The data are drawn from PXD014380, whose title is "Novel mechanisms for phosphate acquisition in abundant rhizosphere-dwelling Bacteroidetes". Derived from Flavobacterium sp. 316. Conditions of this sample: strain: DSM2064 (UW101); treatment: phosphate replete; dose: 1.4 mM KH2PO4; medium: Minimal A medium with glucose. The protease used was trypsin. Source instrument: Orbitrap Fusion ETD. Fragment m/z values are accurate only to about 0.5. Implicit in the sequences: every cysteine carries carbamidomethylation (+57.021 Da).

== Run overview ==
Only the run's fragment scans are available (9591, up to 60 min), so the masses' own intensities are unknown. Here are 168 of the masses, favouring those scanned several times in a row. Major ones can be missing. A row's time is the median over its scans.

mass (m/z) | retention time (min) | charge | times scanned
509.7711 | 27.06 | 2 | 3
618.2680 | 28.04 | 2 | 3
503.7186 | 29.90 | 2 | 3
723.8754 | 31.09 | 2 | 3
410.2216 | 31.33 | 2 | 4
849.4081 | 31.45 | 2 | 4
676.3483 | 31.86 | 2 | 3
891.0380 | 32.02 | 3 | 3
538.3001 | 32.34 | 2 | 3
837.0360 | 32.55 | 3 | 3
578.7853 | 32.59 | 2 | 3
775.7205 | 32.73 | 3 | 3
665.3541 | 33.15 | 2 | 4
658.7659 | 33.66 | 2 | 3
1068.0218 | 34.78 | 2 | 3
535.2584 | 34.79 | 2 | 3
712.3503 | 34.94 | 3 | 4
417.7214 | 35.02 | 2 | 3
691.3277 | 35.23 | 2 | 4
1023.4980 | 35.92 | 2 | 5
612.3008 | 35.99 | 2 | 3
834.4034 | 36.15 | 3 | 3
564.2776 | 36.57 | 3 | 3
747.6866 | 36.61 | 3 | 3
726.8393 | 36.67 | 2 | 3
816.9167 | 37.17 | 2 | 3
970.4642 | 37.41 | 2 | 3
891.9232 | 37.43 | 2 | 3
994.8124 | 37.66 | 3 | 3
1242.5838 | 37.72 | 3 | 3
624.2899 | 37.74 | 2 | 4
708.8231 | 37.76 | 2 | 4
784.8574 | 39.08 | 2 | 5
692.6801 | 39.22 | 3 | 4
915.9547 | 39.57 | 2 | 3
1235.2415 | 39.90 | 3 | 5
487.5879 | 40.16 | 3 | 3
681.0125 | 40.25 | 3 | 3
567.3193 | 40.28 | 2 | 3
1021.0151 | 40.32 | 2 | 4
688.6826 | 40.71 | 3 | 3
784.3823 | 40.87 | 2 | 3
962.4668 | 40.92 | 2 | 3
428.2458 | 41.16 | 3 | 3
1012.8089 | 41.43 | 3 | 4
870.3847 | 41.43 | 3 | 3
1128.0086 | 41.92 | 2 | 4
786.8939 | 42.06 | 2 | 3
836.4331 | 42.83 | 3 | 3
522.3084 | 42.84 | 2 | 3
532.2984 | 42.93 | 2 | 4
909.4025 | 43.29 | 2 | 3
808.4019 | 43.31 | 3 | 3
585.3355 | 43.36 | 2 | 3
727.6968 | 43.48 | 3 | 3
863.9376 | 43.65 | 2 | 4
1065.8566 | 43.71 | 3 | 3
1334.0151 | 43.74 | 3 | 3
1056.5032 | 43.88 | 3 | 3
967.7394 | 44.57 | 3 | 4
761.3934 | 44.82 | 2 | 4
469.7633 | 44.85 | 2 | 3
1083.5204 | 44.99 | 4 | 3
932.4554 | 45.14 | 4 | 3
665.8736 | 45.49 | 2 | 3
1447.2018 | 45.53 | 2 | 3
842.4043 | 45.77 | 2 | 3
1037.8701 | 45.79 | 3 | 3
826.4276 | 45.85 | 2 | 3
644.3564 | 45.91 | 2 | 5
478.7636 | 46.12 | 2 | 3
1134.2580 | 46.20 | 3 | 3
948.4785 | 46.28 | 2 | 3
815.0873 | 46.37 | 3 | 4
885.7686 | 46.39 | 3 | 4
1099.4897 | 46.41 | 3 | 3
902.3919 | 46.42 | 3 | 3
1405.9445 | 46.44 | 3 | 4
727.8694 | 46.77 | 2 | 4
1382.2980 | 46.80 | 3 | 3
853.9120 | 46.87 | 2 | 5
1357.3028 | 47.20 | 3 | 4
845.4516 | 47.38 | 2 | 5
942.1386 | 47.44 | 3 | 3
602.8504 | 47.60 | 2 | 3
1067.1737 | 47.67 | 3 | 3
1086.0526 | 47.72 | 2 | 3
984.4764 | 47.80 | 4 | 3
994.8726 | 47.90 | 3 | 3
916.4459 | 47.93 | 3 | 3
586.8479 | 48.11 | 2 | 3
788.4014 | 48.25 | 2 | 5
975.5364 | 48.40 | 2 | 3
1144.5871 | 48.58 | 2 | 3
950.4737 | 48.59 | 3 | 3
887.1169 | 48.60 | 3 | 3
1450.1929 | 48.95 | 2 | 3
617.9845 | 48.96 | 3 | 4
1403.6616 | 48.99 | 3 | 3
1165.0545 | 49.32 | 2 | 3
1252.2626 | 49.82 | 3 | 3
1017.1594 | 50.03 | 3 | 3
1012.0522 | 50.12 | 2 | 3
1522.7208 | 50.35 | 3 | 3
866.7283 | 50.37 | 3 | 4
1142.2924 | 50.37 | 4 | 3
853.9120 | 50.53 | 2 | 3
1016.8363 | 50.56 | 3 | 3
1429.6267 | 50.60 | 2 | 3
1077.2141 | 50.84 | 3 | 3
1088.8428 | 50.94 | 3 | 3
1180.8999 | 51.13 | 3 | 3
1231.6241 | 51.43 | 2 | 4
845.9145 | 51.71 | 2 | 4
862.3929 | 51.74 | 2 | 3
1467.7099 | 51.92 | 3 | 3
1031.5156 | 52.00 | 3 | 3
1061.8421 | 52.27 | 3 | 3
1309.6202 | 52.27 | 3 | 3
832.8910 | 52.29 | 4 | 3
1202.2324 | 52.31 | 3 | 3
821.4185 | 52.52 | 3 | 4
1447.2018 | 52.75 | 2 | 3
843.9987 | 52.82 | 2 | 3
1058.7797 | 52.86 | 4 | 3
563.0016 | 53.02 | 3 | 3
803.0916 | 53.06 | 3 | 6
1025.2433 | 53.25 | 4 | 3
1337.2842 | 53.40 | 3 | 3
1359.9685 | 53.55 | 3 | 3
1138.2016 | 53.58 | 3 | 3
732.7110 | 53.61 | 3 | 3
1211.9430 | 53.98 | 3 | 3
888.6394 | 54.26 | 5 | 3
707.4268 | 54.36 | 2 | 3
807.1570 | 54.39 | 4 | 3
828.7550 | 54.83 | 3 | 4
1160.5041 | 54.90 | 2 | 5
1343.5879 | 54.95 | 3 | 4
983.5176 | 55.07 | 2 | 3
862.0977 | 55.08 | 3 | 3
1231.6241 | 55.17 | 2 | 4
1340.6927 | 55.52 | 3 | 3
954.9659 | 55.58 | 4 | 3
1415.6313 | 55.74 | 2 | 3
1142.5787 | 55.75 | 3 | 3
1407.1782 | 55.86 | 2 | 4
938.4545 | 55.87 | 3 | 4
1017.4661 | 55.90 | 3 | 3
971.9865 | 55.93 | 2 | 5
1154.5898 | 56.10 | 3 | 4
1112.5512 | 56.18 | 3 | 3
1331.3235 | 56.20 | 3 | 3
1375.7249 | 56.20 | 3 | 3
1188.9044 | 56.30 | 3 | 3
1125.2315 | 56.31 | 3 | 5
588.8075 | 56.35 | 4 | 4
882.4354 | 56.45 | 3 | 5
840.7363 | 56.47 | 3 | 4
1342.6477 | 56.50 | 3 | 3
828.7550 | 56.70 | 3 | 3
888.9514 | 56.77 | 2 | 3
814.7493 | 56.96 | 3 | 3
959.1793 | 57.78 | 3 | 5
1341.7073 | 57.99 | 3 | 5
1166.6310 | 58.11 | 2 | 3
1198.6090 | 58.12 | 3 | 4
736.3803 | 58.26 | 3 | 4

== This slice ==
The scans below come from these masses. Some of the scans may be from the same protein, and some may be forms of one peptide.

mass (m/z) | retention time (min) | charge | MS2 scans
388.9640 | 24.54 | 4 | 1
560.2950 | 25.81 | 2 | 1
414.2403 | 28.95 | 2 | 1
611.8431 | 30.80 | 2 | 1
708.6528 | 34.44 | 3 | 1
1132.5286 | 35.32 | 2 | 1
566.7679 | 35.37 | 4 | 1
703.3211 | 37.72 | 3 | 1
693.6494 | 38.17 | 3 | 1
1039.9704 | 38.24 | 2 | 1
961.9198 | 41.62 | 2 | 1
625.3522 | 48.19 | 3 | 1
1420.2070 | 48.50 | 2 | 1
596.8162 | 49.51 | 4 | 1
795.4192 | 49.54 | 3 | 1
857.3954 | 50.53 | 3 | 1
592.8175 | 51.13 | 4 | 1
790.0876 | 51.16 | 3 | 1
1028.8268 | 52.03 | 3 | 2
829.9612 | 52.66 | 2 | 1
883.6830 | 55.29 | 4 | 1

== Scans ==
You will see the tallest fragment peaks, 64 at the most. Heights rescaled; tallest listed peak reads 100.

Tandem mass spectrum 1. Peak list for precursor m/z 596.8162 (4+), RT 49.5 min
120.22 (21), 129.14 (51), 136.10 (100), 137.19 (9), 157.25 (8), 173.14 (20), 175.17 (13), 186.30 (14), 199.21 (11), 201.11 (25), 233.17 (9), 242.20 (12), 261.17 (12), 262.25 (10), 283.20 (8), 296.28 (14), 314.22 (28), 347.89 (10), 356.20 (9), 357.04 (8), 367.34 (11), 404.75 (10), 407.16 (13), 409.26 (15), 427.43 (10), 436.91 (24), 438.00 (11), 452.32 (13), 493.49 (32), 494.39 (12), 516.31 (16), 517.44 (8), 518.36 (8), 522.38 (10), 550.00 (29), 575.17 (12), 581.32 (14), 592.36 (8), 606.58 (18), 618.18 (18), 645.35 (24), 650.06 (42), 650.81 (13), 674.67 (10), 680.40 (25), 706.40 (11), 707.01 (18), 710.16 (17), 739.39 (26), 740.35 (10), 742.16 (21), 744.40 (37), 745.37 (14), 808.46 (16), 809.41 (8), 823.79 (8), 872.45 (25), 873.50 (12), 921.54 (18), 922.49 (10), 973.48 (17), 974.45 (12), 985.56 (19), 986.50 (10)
Proposed peptide: GKYDQFYALSLILKVEGM(ox)HR (near certain)
Protein: Susd and RagB outer membrane lipoprotein (BB050_03030, A0AAC9GIZ0, Flavobacterium anhuiense)
Matched peaks: 136.10 is imm(Y) | 650.06 is y(11)(2+) | 744.40 is y(6) | 493.49 is y(8)(2+) | 739.39 is b(6) | 872.45 is y(7) | 645.35 is y(5) | 436.91 is y(7)(2+) | 742.16 is y(13)(2+) | 120.22 is imm(F) | 985.56 is y(8) | 606.58 is y(10)(2+) | 973.48 is b(8) | 516.31 is y(4) | 186.30 is b(2) | 745.37 is y(6) M+1 | 175.17 is y(1) | 873.50 is y(7) M+1 | 974.45 is b(8) M+1 | 706.40 is y(12)(2+) | 986.50 is y(8) M+1 | 740.35 is b(6) M+1 | 823.79 is y(14)(2+) | 592.36 is b(5)

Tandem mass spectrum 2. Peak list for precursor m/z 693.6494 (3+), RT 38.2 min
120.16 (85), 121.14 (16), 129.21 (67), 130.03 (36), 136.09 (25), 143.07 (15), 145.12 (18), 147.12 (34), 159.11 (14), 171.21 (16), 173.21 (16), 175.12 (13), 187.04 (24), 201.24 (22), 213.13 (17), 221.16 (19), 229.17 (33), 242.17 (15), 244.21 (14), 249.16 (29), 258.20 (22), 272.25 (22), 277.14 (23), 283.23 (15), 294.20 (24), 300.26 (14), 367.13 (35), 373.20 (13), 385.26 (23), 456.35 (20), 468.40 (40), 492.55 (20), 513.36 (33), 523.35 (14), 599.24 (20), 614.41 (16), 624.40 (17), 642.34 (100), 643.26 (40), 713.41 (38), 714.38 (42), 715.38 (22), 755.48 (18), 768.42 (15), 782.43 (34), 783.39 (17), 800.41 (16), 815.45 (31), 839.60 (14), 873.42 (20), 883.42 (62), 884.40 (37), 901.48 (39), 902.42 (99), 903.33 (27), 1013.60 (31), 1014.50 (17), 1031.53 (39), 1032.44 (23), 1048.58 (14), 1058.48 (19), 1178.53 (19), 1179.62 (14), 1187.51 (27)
Proposed peptide: no confident match

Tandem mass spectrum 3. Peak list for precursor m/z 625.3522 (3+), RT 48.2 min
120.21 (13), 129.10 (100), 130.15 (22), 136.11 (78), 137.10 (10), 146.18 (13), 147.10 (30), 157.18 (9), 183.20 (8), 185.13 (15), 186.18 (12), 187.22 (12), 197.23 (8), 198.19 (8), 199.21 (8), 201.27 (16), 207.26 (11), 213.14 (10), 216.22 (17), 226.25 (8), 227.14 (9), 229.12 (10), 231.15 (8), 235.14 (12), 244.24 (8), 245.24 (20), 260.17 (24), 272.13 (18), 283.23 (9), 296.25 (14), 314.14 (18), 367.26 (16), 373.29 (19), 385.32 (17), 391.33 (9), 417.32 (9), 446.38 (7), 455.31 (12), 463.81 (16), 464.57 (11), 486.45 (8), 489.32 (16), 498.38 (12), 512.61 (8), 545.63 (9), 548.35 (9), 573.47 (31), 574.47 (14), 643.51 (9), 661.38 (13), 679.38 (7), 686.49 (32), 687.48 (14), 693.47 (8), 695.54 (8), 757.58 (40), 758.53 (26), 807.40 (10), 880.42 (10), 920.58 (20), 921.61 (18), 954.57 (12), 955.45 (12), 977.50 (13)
Proposed peptide: SKGKYDQFYALSLILK (near certain)
Protein: Susd and RagB outer membrane lipoprotein (BB050_03030, A0AAC9GIZ0, Flavobacterium anhuiense)
Matched peaks: 129.10 is y(1)-H2O | 136.11 is imm(Y) | 757.58 is y(7) | 686.49 is y(6) | 573.47 is y(5) | 147.10 is y(1) | 260.17 is y(2) | 920.58 is y(8) | 245.24 is a(3) | 373.29 is y(3) | 216.22 is b(2) | 201.27 is b(4)(2+) | 687.48 is y(6) M+1 | 574.47 is y(5) M+1 | 120.21 is imm(F) | 661.38 is b(6)-H2O | 954.57 is b(8) | 807.40 is b(7) | 486.45 is y(4) | 679.38 is b(6)

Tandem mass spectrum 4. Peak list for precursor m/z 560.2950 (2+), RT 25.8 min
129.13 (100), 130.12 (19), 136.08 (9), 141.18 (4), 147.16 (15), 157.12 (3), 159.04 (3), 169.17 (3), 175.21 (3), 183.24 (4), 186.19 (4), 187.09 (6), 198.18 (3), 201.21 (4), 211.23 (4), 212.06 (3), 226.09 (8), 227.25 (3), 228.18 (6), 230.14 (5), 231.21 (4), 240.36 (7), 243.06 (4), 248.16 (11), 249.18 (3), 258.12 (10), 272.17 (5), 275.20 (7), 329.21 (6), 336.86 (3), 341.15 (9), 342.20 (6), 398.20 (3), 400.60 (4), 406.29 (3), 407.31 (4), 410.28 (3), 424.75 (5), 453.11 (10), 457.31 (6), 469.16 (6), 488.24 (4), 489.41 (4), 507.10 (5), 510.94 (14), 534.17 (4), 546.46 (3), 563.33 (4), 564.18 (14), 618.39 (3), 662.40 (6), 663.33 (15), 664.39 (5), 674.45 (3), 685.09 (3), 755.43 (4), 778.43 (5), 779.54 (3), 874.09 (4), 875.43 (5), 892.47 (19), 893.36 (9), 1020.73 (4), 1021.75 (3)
Proposed peptide: VKNDVSAMQK (near certain)
Protein: Peptidyl-dipeptidase Dcp (SAMN02927916_0312, A0ABY0L576, Flavobacterium anhuiense)
Matched peaks: 129.13 is y(1)-H2O | 892.47 is y(8) | 147.16 is y(1) | 663.33 is y(6) | 510.94 is y(9)(2+) | 564.18 is y(5) | 258.12 is y(2)-NH3 | 893.36 is y(8) M+1 | 275.20 is y(2) | 228.18 is b(2) | 457.31 is b(4) | 778.43 is y(7) | 875.43 is y(8)-NH3 | 664.39 is y(6) M+1 | 211.23 is b(2)-NH3 | 779.54 is y(7) M+1 | 406.29 is y(3)

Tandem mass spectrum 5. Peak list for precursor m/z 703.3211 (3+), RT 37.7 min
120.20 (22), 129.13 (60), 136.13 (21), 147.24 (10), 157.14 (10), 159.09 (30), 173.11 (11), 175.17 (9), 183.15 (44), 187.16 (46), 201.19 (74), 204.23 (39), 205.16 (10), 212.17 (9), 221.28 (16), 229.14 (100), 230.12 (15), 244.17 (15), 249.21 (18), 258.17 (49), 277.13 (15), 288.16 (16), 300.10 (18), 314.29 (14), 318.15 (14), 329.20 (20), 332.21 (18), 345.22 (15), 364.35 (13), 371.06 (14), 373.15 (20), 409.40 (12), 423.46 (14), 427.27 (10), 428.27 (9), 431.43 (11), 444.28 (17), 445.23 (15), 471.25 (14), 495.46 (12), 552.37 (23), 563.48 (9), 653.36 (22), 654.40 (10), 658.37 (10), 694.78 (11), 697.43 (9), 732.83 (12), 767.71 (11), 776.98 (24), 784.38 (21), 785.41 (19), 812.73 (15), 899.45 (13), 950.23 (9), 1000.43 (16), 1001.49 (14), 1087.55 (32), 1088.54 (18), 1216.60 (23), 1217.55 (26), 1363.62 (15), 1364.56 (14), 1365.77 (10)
Proposed peptide: no confident match

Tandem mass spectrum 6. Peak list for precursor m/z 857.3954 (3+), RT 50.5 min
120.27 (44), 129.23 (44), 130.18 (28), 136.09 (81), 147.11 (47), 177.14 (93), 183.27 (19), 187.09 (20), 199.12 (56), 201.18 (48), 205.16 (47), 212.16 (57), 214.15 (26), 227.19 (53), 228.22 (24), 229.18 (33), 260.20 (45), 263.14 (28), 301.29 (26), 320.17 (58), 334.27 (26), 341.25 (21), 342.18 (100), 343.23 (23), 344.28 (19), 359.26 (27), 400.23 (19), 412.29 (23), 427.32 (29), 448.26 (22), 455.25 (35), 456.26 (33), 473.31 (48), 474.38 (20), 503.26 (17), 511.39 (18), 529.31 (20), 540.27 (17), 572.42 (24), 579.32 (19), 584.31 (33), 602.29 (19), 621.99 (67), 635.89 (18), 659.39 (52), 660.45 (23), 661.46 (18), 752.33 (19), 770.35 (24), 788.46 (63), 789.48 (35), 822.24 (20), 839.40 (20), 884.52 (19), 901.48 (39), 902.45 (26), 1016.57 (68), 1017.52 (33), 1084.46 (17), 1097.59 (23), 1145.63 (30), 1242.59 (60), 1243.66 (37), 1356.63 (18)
Proposed peptide: no reliable match

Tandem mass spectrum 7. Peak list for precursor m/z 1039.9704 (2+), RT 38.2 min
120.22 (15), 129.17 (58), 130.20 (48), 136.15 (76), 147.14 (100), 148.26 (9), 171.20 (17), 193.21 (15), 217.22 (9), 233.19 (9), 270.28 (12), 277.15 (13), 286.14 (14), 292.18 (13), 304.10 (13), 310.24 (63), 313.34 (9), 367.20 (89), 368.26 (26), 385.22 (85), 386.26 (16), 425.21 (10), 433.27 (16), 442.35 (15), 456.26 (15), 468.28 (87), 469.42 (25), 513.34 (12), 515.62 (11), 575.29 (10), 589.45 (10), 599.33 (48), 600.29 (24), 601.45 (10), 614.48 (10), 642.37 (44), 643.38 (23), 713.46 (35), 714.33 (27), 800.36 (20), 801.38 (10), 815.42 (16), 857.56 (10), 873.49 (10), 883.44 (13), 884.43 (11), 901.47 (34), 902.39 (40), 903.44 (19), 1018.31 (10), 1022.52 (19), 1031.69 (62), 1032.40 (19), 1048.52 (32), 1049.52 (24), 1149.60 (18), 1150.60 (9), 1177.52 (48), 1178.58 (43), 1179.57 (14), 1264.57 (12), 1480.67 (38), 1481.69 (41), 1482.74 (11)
Proposed peptide: unidentified

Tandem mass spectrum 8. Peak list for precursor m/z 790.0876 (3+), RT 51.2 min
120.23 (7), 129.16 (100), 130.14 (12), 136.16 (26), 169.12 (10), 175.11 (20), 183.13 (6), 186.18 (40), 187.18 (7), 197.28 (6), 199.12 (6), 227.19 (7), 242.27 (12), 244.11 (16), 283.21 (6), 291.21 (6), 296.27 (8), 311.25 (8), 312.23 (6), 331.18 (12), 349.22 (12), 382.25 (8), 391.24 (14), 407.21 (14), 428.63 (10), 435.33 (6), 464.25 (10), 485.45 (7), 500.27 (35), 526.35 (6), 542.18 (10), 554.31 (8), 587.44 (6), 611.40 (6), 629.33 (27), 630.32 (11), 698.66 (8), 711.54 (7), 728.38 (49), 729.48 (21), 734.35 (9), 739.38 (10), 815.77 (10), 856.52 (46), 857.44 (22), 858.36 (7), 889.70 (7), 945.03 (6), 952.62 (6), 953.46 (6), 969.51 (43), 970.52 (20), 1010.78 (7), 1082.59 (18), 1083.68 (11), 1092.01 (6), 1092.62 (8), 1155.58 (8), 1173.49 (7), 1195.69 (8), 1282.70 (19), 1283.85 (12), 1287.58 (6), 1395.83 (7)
Relative to scan 1, the neutral mass is about 15.99 Da lighter. Recurring here: scan 1's b(2), b(6) and y(1). Moved by the same mass: that scan's y(4) to 500.27, y(5) to 629.33, y(6) to 728.38, y(7) to 856.52, y(8) to 969.51.
Proposed peptide: GKYDQFYALSLILKVEGMHR (near certain)
Protein: Susd and RagB outer membrane lipoprotein (BB050_03030, A0AAC9GIZ0, Flavobacterium anhuiense)
Matched peaks: 728.38 is y(6) | 856.52 is y(7) | 969.51 is y(8) | 186.18 is b(2) | 500.27 is y(4) | 629.33 is y(5) | 136.16 is imm(Y) | 857.44 is y(7) M+1 | 729.48 is y(6) M+1 | 175.11 is y(1) | 970.52 is y(8) M+1 | 1282.70 is y(11) | 1082.59 is y(9) | 1283.85 is y(11) M+1 | 331.18 is b(3)-H2O | 349.22 is b(3) | 1083.68 is y(9) M+1 | 630.32 is y(5) M+1 | 169.12 is b(2)-NH3 | 428.63 is y(11)(3+) or y(7)(2+) | 815.77 is y(14)(2+) | 464.25 is b(4) | 739.38 is b(6) | 734.35 is y(13)(2+) | 1155.58 is b(10)-H2O | 1195.69 is y(10) | 698.66 is y(12)(2+) | 485.45 is y(8)(2+) | 1173.49 is b(10) | 1395.83 is y(12) | 120.23 is imm(F) | 1010.78 is y(17)(2+) | 1092.01 is y(18)(2+) | 587.44 is b(10)(2+) | 952.62 is y(8)-NH3 | 611.40 is y(5)-H2O

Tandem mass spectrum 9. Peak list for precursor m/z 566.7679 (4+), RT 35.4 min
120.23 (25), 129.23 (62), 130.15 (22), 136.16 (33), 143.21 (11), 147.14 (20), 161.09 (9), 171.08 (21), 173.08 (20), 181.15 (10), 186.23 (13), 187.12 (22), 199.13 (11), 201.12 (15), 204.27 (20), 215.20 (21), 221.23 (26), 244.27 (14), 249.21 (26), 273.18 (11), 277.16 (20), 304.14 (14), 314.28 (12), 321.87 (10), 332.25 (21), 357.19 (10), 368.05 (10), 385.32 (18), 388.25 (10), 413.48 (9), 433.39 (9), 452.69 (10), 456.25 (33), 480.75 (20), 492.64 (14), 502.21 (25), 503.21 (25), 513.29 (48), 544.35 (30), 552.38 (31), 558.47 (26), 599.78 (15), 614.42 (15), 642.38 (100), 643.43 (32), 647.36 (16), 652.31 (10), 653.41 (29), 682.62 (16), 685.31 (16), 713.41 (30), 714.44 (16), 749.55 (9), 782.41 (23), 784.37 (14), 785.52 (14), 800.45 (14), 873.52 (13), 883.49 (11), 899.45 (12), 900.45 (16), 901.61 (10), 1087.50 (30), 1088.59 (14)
Proposed peptide: unidentified

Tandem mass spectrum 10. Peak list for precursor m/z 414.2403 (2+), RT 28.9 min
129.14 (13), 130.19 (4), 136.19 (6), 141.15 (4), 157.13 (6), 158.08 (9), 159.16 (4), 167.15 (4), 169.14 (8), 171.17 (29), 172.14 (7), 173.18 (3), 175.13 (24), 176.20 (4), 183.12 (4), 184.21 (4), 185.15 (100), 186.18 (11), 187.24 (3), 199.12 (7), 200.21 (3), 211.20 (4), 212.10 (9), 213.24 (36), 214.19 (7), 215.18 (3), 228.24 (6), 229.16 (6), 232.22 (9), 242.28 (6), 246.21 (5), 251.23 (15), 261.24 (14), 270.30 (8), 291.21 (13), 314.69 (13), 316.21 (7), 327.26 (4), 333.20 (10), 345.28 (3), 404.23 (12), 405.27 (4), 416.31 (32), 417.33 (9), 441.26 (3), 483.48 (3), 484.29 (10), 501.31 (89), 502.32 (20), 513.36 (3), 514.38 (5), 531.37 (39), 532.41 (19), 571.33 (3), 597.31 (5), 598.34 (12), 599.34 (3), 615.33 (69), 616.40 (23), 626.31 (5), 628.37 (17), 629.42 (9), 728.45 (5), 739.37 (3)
Proposed peptide: IVNPATGR (near certain)
Protein: TonB-linked outer membrane protein, SusC/RagA family (SAMN02927916_3564, A0ABY0M307, Flavobacterium anhuiense)
Matched peaks: 185.15 is a(2) | 501.31 is y(5) | 615.33 is y(6) | 213.24 is b(2) | 175.13 is y(1) | 616.40 is y(6) M+1 | 502.32 is y(5) M+1 | 251.23 is y(5)(2+) | 598.34 is y(6)-NH3 | 404.23 is y(4) | 333.20 is y(3) | 484.29 is y(5)-NH3 | 232.22 is y(2) | 158.08 is y(1)-NH3 | 316.21 is y(3)-NH3 | 157.13 is y(1)-H2O | 597.31 is y(6)-H2O | 327.26 is b(3) | 599.34 is y(6)-NH3 M+1

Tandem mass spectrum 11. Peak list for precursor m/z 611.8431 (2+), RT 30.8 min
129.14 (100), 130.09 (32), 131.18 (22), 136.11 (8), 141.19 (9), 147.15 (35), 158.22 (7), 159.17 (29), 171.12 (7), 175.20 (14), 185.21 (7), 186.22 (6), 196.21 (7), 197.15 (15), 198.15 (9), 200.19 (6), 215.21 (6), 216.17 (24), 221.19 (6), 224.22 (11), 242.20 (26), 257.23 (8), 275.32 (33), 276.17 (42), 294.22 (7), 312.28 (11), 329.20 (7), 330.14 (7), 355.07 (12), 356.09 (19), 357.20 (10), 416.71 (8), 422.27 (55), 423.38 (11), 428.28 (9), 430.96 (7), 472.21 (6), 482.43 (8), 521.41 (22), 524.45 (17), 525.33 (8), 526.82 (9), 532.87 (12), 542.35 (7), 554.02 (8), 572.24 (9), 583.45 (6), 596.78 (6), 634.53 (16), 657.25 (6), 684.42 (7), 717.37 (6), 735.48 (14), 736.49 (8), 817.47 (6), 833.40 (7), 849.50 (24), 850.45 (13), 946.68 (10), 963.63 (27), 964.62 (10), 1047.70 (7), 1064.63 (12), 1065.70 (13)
Proposed peptide: GTTNNTLVFKK (near certain)
Protein: Secretion system C-terminal sorting domain-containing protein (BB050_03140, A0AAC9D255, Flavobacterium anhuiense)
Matched peaks: 129.14 is y(1)-H2O | 422.27 is y(3) | 147.15 is y(1) | 275.32 is y(2) | 159.17 is b(2) | 963.63 is y(8) | 242.20 is b(3)-H2O | 849.50 is y(7) | 521.41 is y(4) | 634.53 is y(5) | 735.48 is y(6) | 850.45 is y(7) M+1 | 1064.63 is y(9) | 532.87 is y(9)(2+) | 423.38 is y(3) M+1 | 964.62 is y(8) M+1 | 141.19 is b(2)-H2O | 572.24 is b(6)-NH3 | 736.49 is y(6) M+1 | 257.23 is y(2)-H2O | 482.43 is y(8)(2+) | 1047.70 is y(9)-NH3 | 684.42 is b(7)-H2O | 583.45 is y(10)(2+)

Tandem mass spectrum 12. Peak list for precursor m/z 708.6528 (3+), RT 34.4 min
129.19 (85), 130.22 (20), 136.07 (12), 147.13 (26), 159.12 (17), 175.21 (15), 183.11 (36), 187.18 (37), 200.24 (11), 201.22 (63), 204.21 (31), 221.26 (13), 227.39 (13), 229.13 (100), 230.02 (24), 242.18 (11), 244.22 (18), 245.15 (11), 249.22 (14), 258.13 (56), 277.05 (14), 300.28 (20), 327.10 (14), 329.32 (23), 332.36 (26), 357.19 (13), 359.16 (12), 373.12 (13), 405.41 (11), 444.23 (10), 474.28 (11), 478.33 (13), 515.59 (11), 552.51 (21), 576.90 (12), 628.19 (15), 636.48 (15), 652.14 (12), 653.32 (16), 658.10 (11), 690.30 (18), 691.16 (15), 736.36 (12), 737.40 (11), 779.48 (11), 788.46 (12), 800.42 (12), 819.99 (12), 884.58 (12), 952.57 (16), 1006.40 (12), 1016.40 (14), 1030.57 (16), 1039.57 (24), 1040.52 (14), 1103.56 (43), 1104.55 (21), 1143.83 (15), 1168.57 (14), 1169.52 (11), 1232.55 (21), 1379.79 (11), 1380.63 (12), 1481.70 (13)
Proposed peptide: none found

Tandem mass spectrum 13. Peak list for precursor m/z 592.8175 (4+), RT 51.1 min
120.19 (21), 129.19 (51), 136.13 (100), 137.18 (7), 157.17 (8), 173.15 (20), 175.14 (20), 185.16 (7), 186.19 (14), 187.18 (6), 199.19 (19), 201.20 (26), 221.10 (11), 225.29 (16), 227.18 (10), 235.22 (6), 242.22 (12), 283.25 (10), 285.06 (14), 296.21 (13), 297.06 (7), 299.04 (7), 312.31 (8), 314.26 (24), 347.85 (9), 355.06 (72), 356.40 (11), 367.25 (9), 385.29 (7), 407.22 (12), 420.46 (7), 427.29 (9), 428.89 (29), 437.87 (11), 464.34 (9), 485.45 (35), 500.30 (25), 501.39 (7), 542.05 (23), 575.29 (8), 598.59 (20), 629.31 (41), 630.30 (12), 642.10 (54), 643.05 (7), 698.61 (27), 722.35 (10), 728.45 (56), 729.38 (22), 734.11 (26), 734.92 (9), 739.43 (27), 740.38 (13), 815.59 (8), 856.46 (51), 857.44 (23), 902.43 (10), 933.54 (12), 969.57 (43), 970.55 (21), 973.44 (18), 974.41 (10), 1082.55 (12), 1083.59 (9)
The same neutral mass as scan 8, at another charge and at about the same time. The peaks in common include that scan's y(6), y(7), y(8), y(8)(2+), y(9), y(12)(2+), y(13)(2+) and y(14)(2+).
Proposed peptide: GKYDQFYALSLILKVEGMHR (near certain)
Protein: Susd and RagB outer membrane lipoprotein (BB050_03030, A0AAC9GIZ0, Flavobacterium anhuiense)
Matched peaks: 136.13 is imm(Y) | 728.45 is y(6) | 642.10 is y(11)(2+) | 856.46 is y(7) | 969.57 is y(8) | 629.31 is y(5) | 485.45 is y(8)(2+) | 739.43 is b(6) | 698.61 is y(12)(2+) | 734.11 is y(13)(2+) | 500.30 is y(4) | 857.44 is y(7) M+1 | 729.38 is y(6) M+1 | 120.19 is imm(F) | 970.55 is y(8) M+1 | 175.14 is y(1) | 598.59 is y(10)(2+) | 973.44 is b(8) | 186.19 is b(2) | 740.38 is b(6) M+1 | 630.30 is y(5) M+1 | 1082.55 is y(9) | 974.41 is b(8) M+1 | 722.35 is b(6)-NH3 | 902.43 is b(7) | 1083.59 is y(9) M+1 | 464.34 is b(4) | 312.31 is y(2) | 575.29 is b(5)-NH3 | 815.59 is y(14)(2+) | 501.39 is y(4) M+1

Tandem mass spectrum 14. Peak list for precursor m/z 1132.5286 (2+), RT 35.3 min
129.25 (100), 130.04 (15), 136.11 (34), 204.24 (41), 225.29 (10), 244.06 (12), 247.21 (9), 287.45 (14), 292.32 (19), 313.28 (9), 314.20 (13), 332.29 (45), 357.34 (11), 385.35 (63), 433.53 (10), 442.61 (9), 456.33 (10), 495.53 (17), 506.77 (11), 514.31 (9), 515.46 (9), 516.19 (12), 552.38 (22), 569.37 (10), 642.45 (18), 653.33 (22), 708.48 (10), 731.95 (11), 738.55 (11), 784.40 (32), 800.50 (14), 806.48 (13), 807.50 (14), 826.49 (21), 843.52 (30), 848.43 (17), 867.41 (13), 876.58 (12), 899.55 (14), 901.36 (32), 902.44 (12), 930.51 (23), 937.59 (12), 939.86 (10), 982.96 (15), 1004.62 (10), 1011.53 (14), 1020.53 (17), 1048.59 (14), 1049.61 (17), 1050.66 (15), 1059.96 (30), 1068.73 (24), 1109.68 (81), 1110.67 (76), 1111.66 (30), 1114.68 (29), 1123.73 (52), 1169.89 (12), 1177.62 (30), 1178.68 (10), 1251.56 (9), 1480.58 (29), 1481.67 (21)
Proposed peptide: no peptide assigned

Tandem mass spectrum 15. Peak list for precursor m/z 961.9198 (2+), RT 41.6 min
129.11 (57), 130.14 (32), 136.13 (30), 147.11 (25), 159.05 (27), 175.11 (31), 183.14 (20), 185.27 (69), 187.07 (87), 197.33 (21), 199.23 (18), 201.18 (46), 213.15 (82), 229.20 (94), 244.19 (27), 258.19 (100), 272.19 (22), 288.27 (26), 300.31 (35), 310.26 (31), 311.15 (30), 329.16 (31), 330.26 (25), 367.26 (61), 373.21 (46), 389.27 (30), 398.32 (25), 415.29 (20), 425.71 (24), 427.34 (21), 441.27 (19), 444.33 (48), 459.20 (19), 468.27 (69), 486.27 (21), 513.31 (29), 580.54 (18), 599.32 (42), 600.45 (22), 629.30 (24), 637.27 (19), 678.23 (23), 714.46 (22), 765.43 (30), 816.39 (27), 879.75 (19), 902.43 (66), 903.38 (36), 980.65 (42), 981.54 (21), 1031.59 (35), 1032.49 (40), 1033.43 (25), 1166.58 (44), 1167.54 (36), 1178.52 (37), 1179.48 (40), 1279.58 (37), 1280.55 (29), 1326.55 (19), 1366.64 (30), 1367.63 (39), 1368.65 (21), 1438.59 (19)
Proposed peptide: no peptide assigned

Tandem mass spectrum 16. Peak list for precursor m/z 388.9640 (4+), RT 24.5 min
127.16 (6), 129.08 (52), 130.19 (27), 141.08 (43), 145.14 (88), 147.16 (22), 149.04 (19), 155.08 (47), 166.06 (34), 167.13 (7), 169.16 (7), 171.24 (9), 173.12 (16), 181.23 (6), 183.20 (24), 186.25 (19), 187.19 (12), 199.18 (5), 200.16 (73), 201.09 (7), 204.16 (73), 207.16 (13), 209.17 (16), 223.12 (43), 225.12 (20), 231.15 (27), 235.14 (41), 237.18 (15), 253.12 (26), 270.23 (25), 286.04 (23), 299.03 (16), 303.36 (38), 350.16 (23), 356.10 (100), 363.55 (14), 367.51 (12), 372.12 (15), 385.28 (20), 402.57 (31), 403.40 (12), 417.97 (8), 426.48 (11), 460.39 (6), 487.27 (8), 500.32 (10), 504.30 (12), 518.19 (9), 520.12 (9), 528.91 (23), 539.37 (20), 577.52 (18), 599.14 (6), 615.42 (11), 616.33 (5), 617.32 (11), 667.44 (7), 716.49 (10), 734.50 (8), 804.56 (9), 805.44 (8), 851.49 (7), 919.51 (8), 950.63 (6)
Proposed peptide: NITAPHDHKHVVGK (near certain)
Protein: L-glutamate gamma-semialdehyde dehydrogenase (NU08_1459, A0A444W1L1, Flavobacterium anhuiense)
Matched peaks: 200.16 is a(2) | 204.16 is y(2) | 129.08 is y(1)-H2O | 303.36 is y(3) | 402.57 is y(7)(2+) | 270.23 is y(5)(2+) | 528.91 is y(9)(2+) | 147.16 is y(1) | 385.28 is y(4)-NH3 or y(10)(3+) | 539.37 is y(5) | 577.52 is y(10)(2+) | 804.56 is y(7) | 919.51 is y(8) | 667.44 is y(6) | 460.39 is y(8)(2+)

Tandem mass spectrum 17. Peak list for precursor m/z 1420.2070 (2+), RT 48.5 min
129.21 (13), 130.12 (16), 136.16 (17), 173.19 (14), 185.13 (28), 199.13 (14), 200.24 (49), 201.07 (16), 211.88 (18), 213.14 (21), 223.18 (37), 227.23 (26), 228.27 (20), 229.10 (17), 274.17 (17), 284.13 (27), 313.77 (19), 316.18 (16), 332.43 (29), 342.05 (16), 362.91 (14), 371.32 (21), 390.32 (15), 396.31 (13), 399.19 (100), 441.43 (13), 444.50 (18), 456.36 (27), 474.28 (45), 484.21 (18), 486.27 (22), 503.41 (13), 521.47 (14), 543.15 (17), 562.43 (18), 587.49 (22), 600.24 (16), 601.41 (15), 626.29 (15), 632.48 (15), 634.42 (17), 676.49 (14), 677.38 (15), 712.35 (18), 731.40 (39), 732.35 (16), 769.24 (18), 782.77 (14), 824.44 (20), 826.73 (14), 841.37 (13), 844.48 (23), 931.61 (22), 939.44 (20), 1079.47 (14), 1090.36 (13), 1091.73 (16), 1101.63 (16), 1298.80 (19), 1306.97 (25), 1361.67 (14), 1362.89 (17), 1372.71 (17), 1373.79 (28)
Proposed peptide: NLPDADPESGLGSNVGSQGLSIGSLPTTR (very likely)
Protein: TonB-linked outer membrane protein, SusC/RagA family (SAMN02927916_3564, A0ABY0M307, Flavobacterium anhuiense)
Matched peaks: 200.24 is a(2) | 474.28 is y(4) | 731.40 is y(7) | 1373.79 is y(14) | 1306.97 is y(27)(2+) | 844.48 is y(8) | 931.61 is y(9) | 587.49 is y(5) | 939.44 is b(9) | 824.44 is a(8) | 732.35 is y(7) M+1 | 1101.63 is y(11) | 626.29 is b(6)

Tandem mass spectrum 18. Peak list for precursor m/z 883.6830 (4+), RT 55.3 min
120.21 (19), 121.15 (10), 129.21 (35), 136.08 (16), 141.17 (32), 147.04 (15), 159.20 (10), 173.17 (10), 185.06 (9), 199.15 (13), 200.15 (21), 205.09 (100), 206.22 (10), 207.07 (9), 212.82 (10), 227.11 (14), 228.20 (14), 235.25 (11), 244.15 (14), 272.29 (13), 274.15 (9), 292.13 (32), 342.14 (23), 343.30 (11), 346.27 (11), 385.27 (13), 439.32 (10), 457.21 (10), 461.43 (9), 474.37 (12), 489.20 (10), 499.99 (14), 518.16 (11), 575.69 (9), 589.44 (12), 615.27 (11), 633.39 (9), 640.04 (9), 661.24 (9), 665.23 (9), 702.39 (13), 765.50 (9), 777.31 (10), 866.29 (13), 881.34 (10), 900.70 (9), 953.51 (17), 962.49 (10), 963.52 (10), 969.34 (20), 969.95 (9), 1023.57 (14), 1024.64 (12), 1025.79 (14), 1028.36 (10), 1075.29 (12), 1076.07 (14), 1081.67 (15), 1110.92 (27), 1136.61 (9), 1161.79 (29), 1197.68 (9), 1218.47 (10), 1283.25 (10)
Proposed peptide: M(ox)GSPEDFGNFITAVIHEGSFDKLASYIDQAKK (near certain)
Protein: L-glutamate gamma-semialdehyde dehydrogenase (NU08_1459, A0A444W1L1, Flavobacterium anhuiense)
Matched peaks: 205.09 is b(2) | 129.21 is y(1)-H2O | 292.13 is b(3) | 1110.92 is y(20)(2+) | 969.34 is y(17)(2+) | 136.08 is imm(Y) | 147.04 is y(1) | 1025.79 is y(18)(2+) | 1023.57 is y(9) | 702.39 is y(6) | 474.37 is y(4) | 1075.29 is y(19)(2+) | 589.44 is y(5) | 518.16 is b(5) | 615.27 is b(6)-H2O | 346.27 is y(3) | 900.70 is y(16)(2+) | 274.15 is b(3)-H2O | 1136.61 is y(10)

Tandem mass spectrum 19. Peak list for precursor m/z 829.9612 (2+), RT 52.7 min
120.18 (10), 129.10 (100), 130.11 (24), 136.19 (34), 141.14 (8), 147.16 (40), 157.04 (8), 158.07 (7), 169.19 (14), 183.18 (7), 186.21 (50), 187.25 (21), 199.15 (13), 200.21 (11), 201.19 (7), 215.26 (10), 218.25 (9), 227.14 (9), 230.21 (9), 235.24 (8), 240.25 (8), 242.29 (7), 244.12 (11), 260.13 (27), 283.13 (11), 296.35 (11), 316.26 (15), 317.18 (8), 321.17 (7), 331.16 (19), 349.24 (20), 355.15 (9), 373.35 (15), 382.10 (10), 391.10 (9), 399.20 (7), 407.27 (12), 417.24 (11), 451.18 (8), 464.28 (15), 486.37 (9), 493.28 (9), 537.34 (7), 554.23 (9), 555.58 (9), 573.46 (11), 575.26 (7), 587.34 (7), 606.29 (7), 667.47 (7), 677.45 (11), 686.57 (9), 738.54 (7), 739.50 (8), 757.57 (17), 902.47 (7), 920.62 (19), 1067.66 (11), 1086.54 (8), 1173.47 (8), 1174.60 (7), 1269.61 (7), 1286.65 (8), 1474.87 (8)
Compared with scan 3, the neutral mass is about 215.13 Da lighter. Recurring here: scan 3's y(1), y(2), y(3), y(4), y(5), y(6), y(7) and y(8). Shifted by that mass: that scan's b(6) to 464.28 (b(4) here).
Proposed peptide: GKYDQFYALSLILK (near certain)
Protein: Susd and RagB outer membrane lipoprotein (BB050_03030, A0AAC9GIZ0, Flavobacterium anhuiense)
Matched peaks: 129.10 is y(1)-H2O | 186.21 is b(2) | 147.16 is y(1) | 136.19 is imm(Y) | 260.13 is y(2) | 349.24 is b(3) | 920.62 is y(8) | 331.16 is b(3)-H2O | 757.57 is y(7) | 464.28 is b(4) | 373.35 is y(3) | 169.19 is b(2)-NH3 | 573.46 is y(5) | 1067.66 is y(9) | 120.18 is imm(F) | 486.37 is y(4) | 686.57 is y(6) | 739.50 is b(6) or y(7)-H2O | 1086.54 is b(9) | 1173.47 is b(10) | 1286.65 is b(11) | 242.29 is y(2)-H2O | 902.47 is b(7) | 321.17 is a(3) | 575.26 is b(5)-NH3 | 1174.60 is b(10) M+1 | 587.34 is b(10)(2+) | 1269.61 is b(11)-NH3

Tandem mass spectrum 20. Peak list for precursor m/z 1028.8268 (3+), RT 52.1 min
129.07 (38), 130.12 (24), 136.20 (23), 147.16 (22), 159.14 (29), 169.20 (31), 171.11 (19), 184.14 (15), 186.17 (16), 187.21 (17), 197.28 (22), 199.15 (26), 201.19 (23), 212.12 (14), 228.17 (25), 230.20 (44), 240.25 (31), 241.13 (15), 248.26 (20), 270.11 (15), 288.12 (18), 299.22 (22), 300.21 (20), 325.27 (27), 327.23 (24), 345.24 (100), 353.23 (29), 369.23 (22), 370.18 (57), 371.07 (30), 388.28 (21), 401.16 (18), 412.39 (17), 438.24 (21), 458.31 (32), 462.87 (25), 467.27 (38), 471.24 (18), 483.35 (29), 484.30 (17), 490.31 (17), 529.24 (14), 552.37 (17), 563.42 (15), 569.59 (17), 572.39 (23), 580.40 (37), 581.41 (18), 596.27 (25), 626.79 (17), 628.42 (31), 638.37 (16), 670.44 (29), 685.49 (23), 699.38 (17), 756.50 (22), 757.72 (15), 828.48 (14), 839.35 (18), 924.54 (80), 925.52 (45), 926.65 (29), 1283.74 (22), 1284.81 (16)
Proposed peptide: unassigned

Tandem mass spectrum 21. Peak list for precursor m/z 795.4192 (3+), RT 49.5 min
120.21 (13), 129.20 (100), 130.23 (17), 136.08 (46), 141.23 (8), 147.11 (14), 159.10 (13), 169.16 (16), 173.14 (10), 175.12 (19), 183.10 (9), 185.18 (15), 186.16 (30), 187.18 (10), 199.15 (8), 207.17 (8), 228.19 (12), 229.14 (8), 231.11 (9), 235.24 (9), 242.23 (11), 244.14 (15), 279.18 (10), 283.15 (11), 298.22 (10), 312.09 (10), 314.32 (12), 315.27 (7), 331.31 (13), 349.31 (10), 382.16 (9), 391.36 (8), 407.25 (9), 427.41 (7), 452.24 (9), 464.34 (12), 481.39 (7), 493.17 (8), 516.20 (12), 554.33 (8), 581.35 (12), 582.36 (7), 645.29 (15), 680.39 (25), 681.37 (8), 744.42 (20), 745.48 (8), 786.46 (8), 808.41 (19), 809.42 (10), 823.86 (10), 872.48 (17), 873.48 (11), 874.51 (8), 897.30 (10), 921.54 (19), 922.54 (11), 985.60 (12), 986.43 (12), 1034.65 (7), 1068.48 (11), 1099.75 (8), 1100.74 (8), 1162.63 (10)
The same neutral mass as scan 1, in a different charge state and at about the same time. The peaks in common include that scan's b(2), y(1), y(4), y(5), y(6), y(7) and y(8).
Proposed peptide: GKYDQFYALSLILKVEGM(ox)HR (near certain)
Protein: Susd and RagB outer membrane lipoprotein (BB050_03030, A0AAC9GIZ0, Flavobacterium anhuiense)
Matched peaks: 136.08 is imm(Y) | 186.16 is b(2) | 744.42 is y(6) | 175.12 is y(1) | 872.48 is y(7) | 169.16 is b(2)-NH3 | 645.29 is y(5) | 120.21 is imm(F) | 985.60 is y(8) | 516.20 is y(4) | 464.34 is b(4) | 1068.48 is b(9)-H2O | 873.48 is y(7) M+1 | 897.30 is y(15)(2+) | 312.09 is y(2) | 349.31 is b(3) | 745.48 is y(6) M+1

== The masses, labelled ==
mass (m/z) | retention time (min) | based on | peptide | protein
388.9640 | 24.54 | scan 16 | NITAPHDHKHVVGK | L-glutamate gamma-semialdehyde dehydrogenase (A0A444W1L1)
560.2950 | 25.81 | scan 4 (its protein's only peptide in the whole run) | VKNDVSAMQK | Peptidyl-dipeptidase Dcp (A0ABY0L576) (rests on one peptide)
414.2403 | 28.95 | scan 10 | IVNPATGR | TonB-linked outer membrane protein, SusC/RagA family (A0ABY0M307)
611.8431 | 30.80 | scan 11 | GTTNNTLVFKK | Secretion system C-terminal sorting domain-containing protein (A0AAC9D255)
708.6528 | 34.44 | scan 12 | unlabelled | -
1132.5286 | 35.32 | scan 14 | unlabelled | -
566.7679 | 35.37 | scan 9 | unlabelled | -
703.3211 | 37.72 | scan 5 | unlabelled | -
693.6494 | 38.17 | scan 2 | unlabelled | -
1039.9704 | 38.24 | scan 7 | unlabelled | -
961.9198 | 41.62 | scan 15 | unlabelled | -
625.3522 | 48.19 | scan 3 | SKGKYDQFYALSLILK | Susd and RagB outer membrane lipoprotein (A0AAC9GIZ0)
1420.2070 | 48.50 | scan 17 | NLPDADPESGLGSNVGSQGLSIGSLPTTR | TonB-linked outer membrane protein, SusC/RagA family (A0ABY0M307)
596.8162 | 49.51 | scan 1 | GKYDQFYALSLILKVEGM(ox)HR | Susd and RagB outer membrane lipoprotein (A0AAC9GIZ0)
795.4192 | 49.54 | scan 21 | GKYDQFYALSLILKVEGM(ox)HR | Susd and RagB outer membrane lipoprotein (A0AAC9GIZ0)
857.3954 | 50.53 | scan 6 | unlabelled | -
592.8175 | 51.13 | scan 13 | GKYDQFYALSLILKVEGMHR | Susd and RagB outer membrane lipoprotein (A0AAC9GIZ0)
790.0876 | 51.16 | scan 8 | GKYDQFYALSLILKVEGMHR | Susd and RagB outer membrane lipoprotein (A0AAC9GIZ0)
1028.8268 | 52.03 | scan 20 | unlabelled | -
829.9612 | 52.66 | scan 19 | GKYDQFYALSLILK | Susd and RagB outer membrane lipoprotein (A0AAC9GIZ0)
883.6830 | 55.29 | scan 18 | M(ox)GSPEDFGNFITAVIHEGSFDKLASYIDQAKK | L-glutamate gamma-semialdehyde dehydrogenase (A0A444W1L1)

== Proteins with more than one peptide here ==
- Scans 1, 3, 8, 13, 19 and 21: 3 peptides of Susd and RagB outer membrane lipoprotein (BB050_03030, A0AAC9GIZ0, Flavobacterium anhuiense). These scans cover residues 126-147 of its 526 residues.
- Scans 10 and 17: 2 peptides of TonB-linked outer membrane protein, SusC/RagA family (SAMN02927916_3564, A0ABY0M307, Flavobacterium anhuiense). These scans cover residues 875-882 and 1046-1074 of its 1084 residues.
- Scans 16 and 18: 2 peptides of L-glutamate gamma-semialdehyde dehydrogenase (NU08_1459, A0A444W1L1, Flavobacterium anhuiense). These scans cover residues 59-72 and 356-387 of its 541 residues.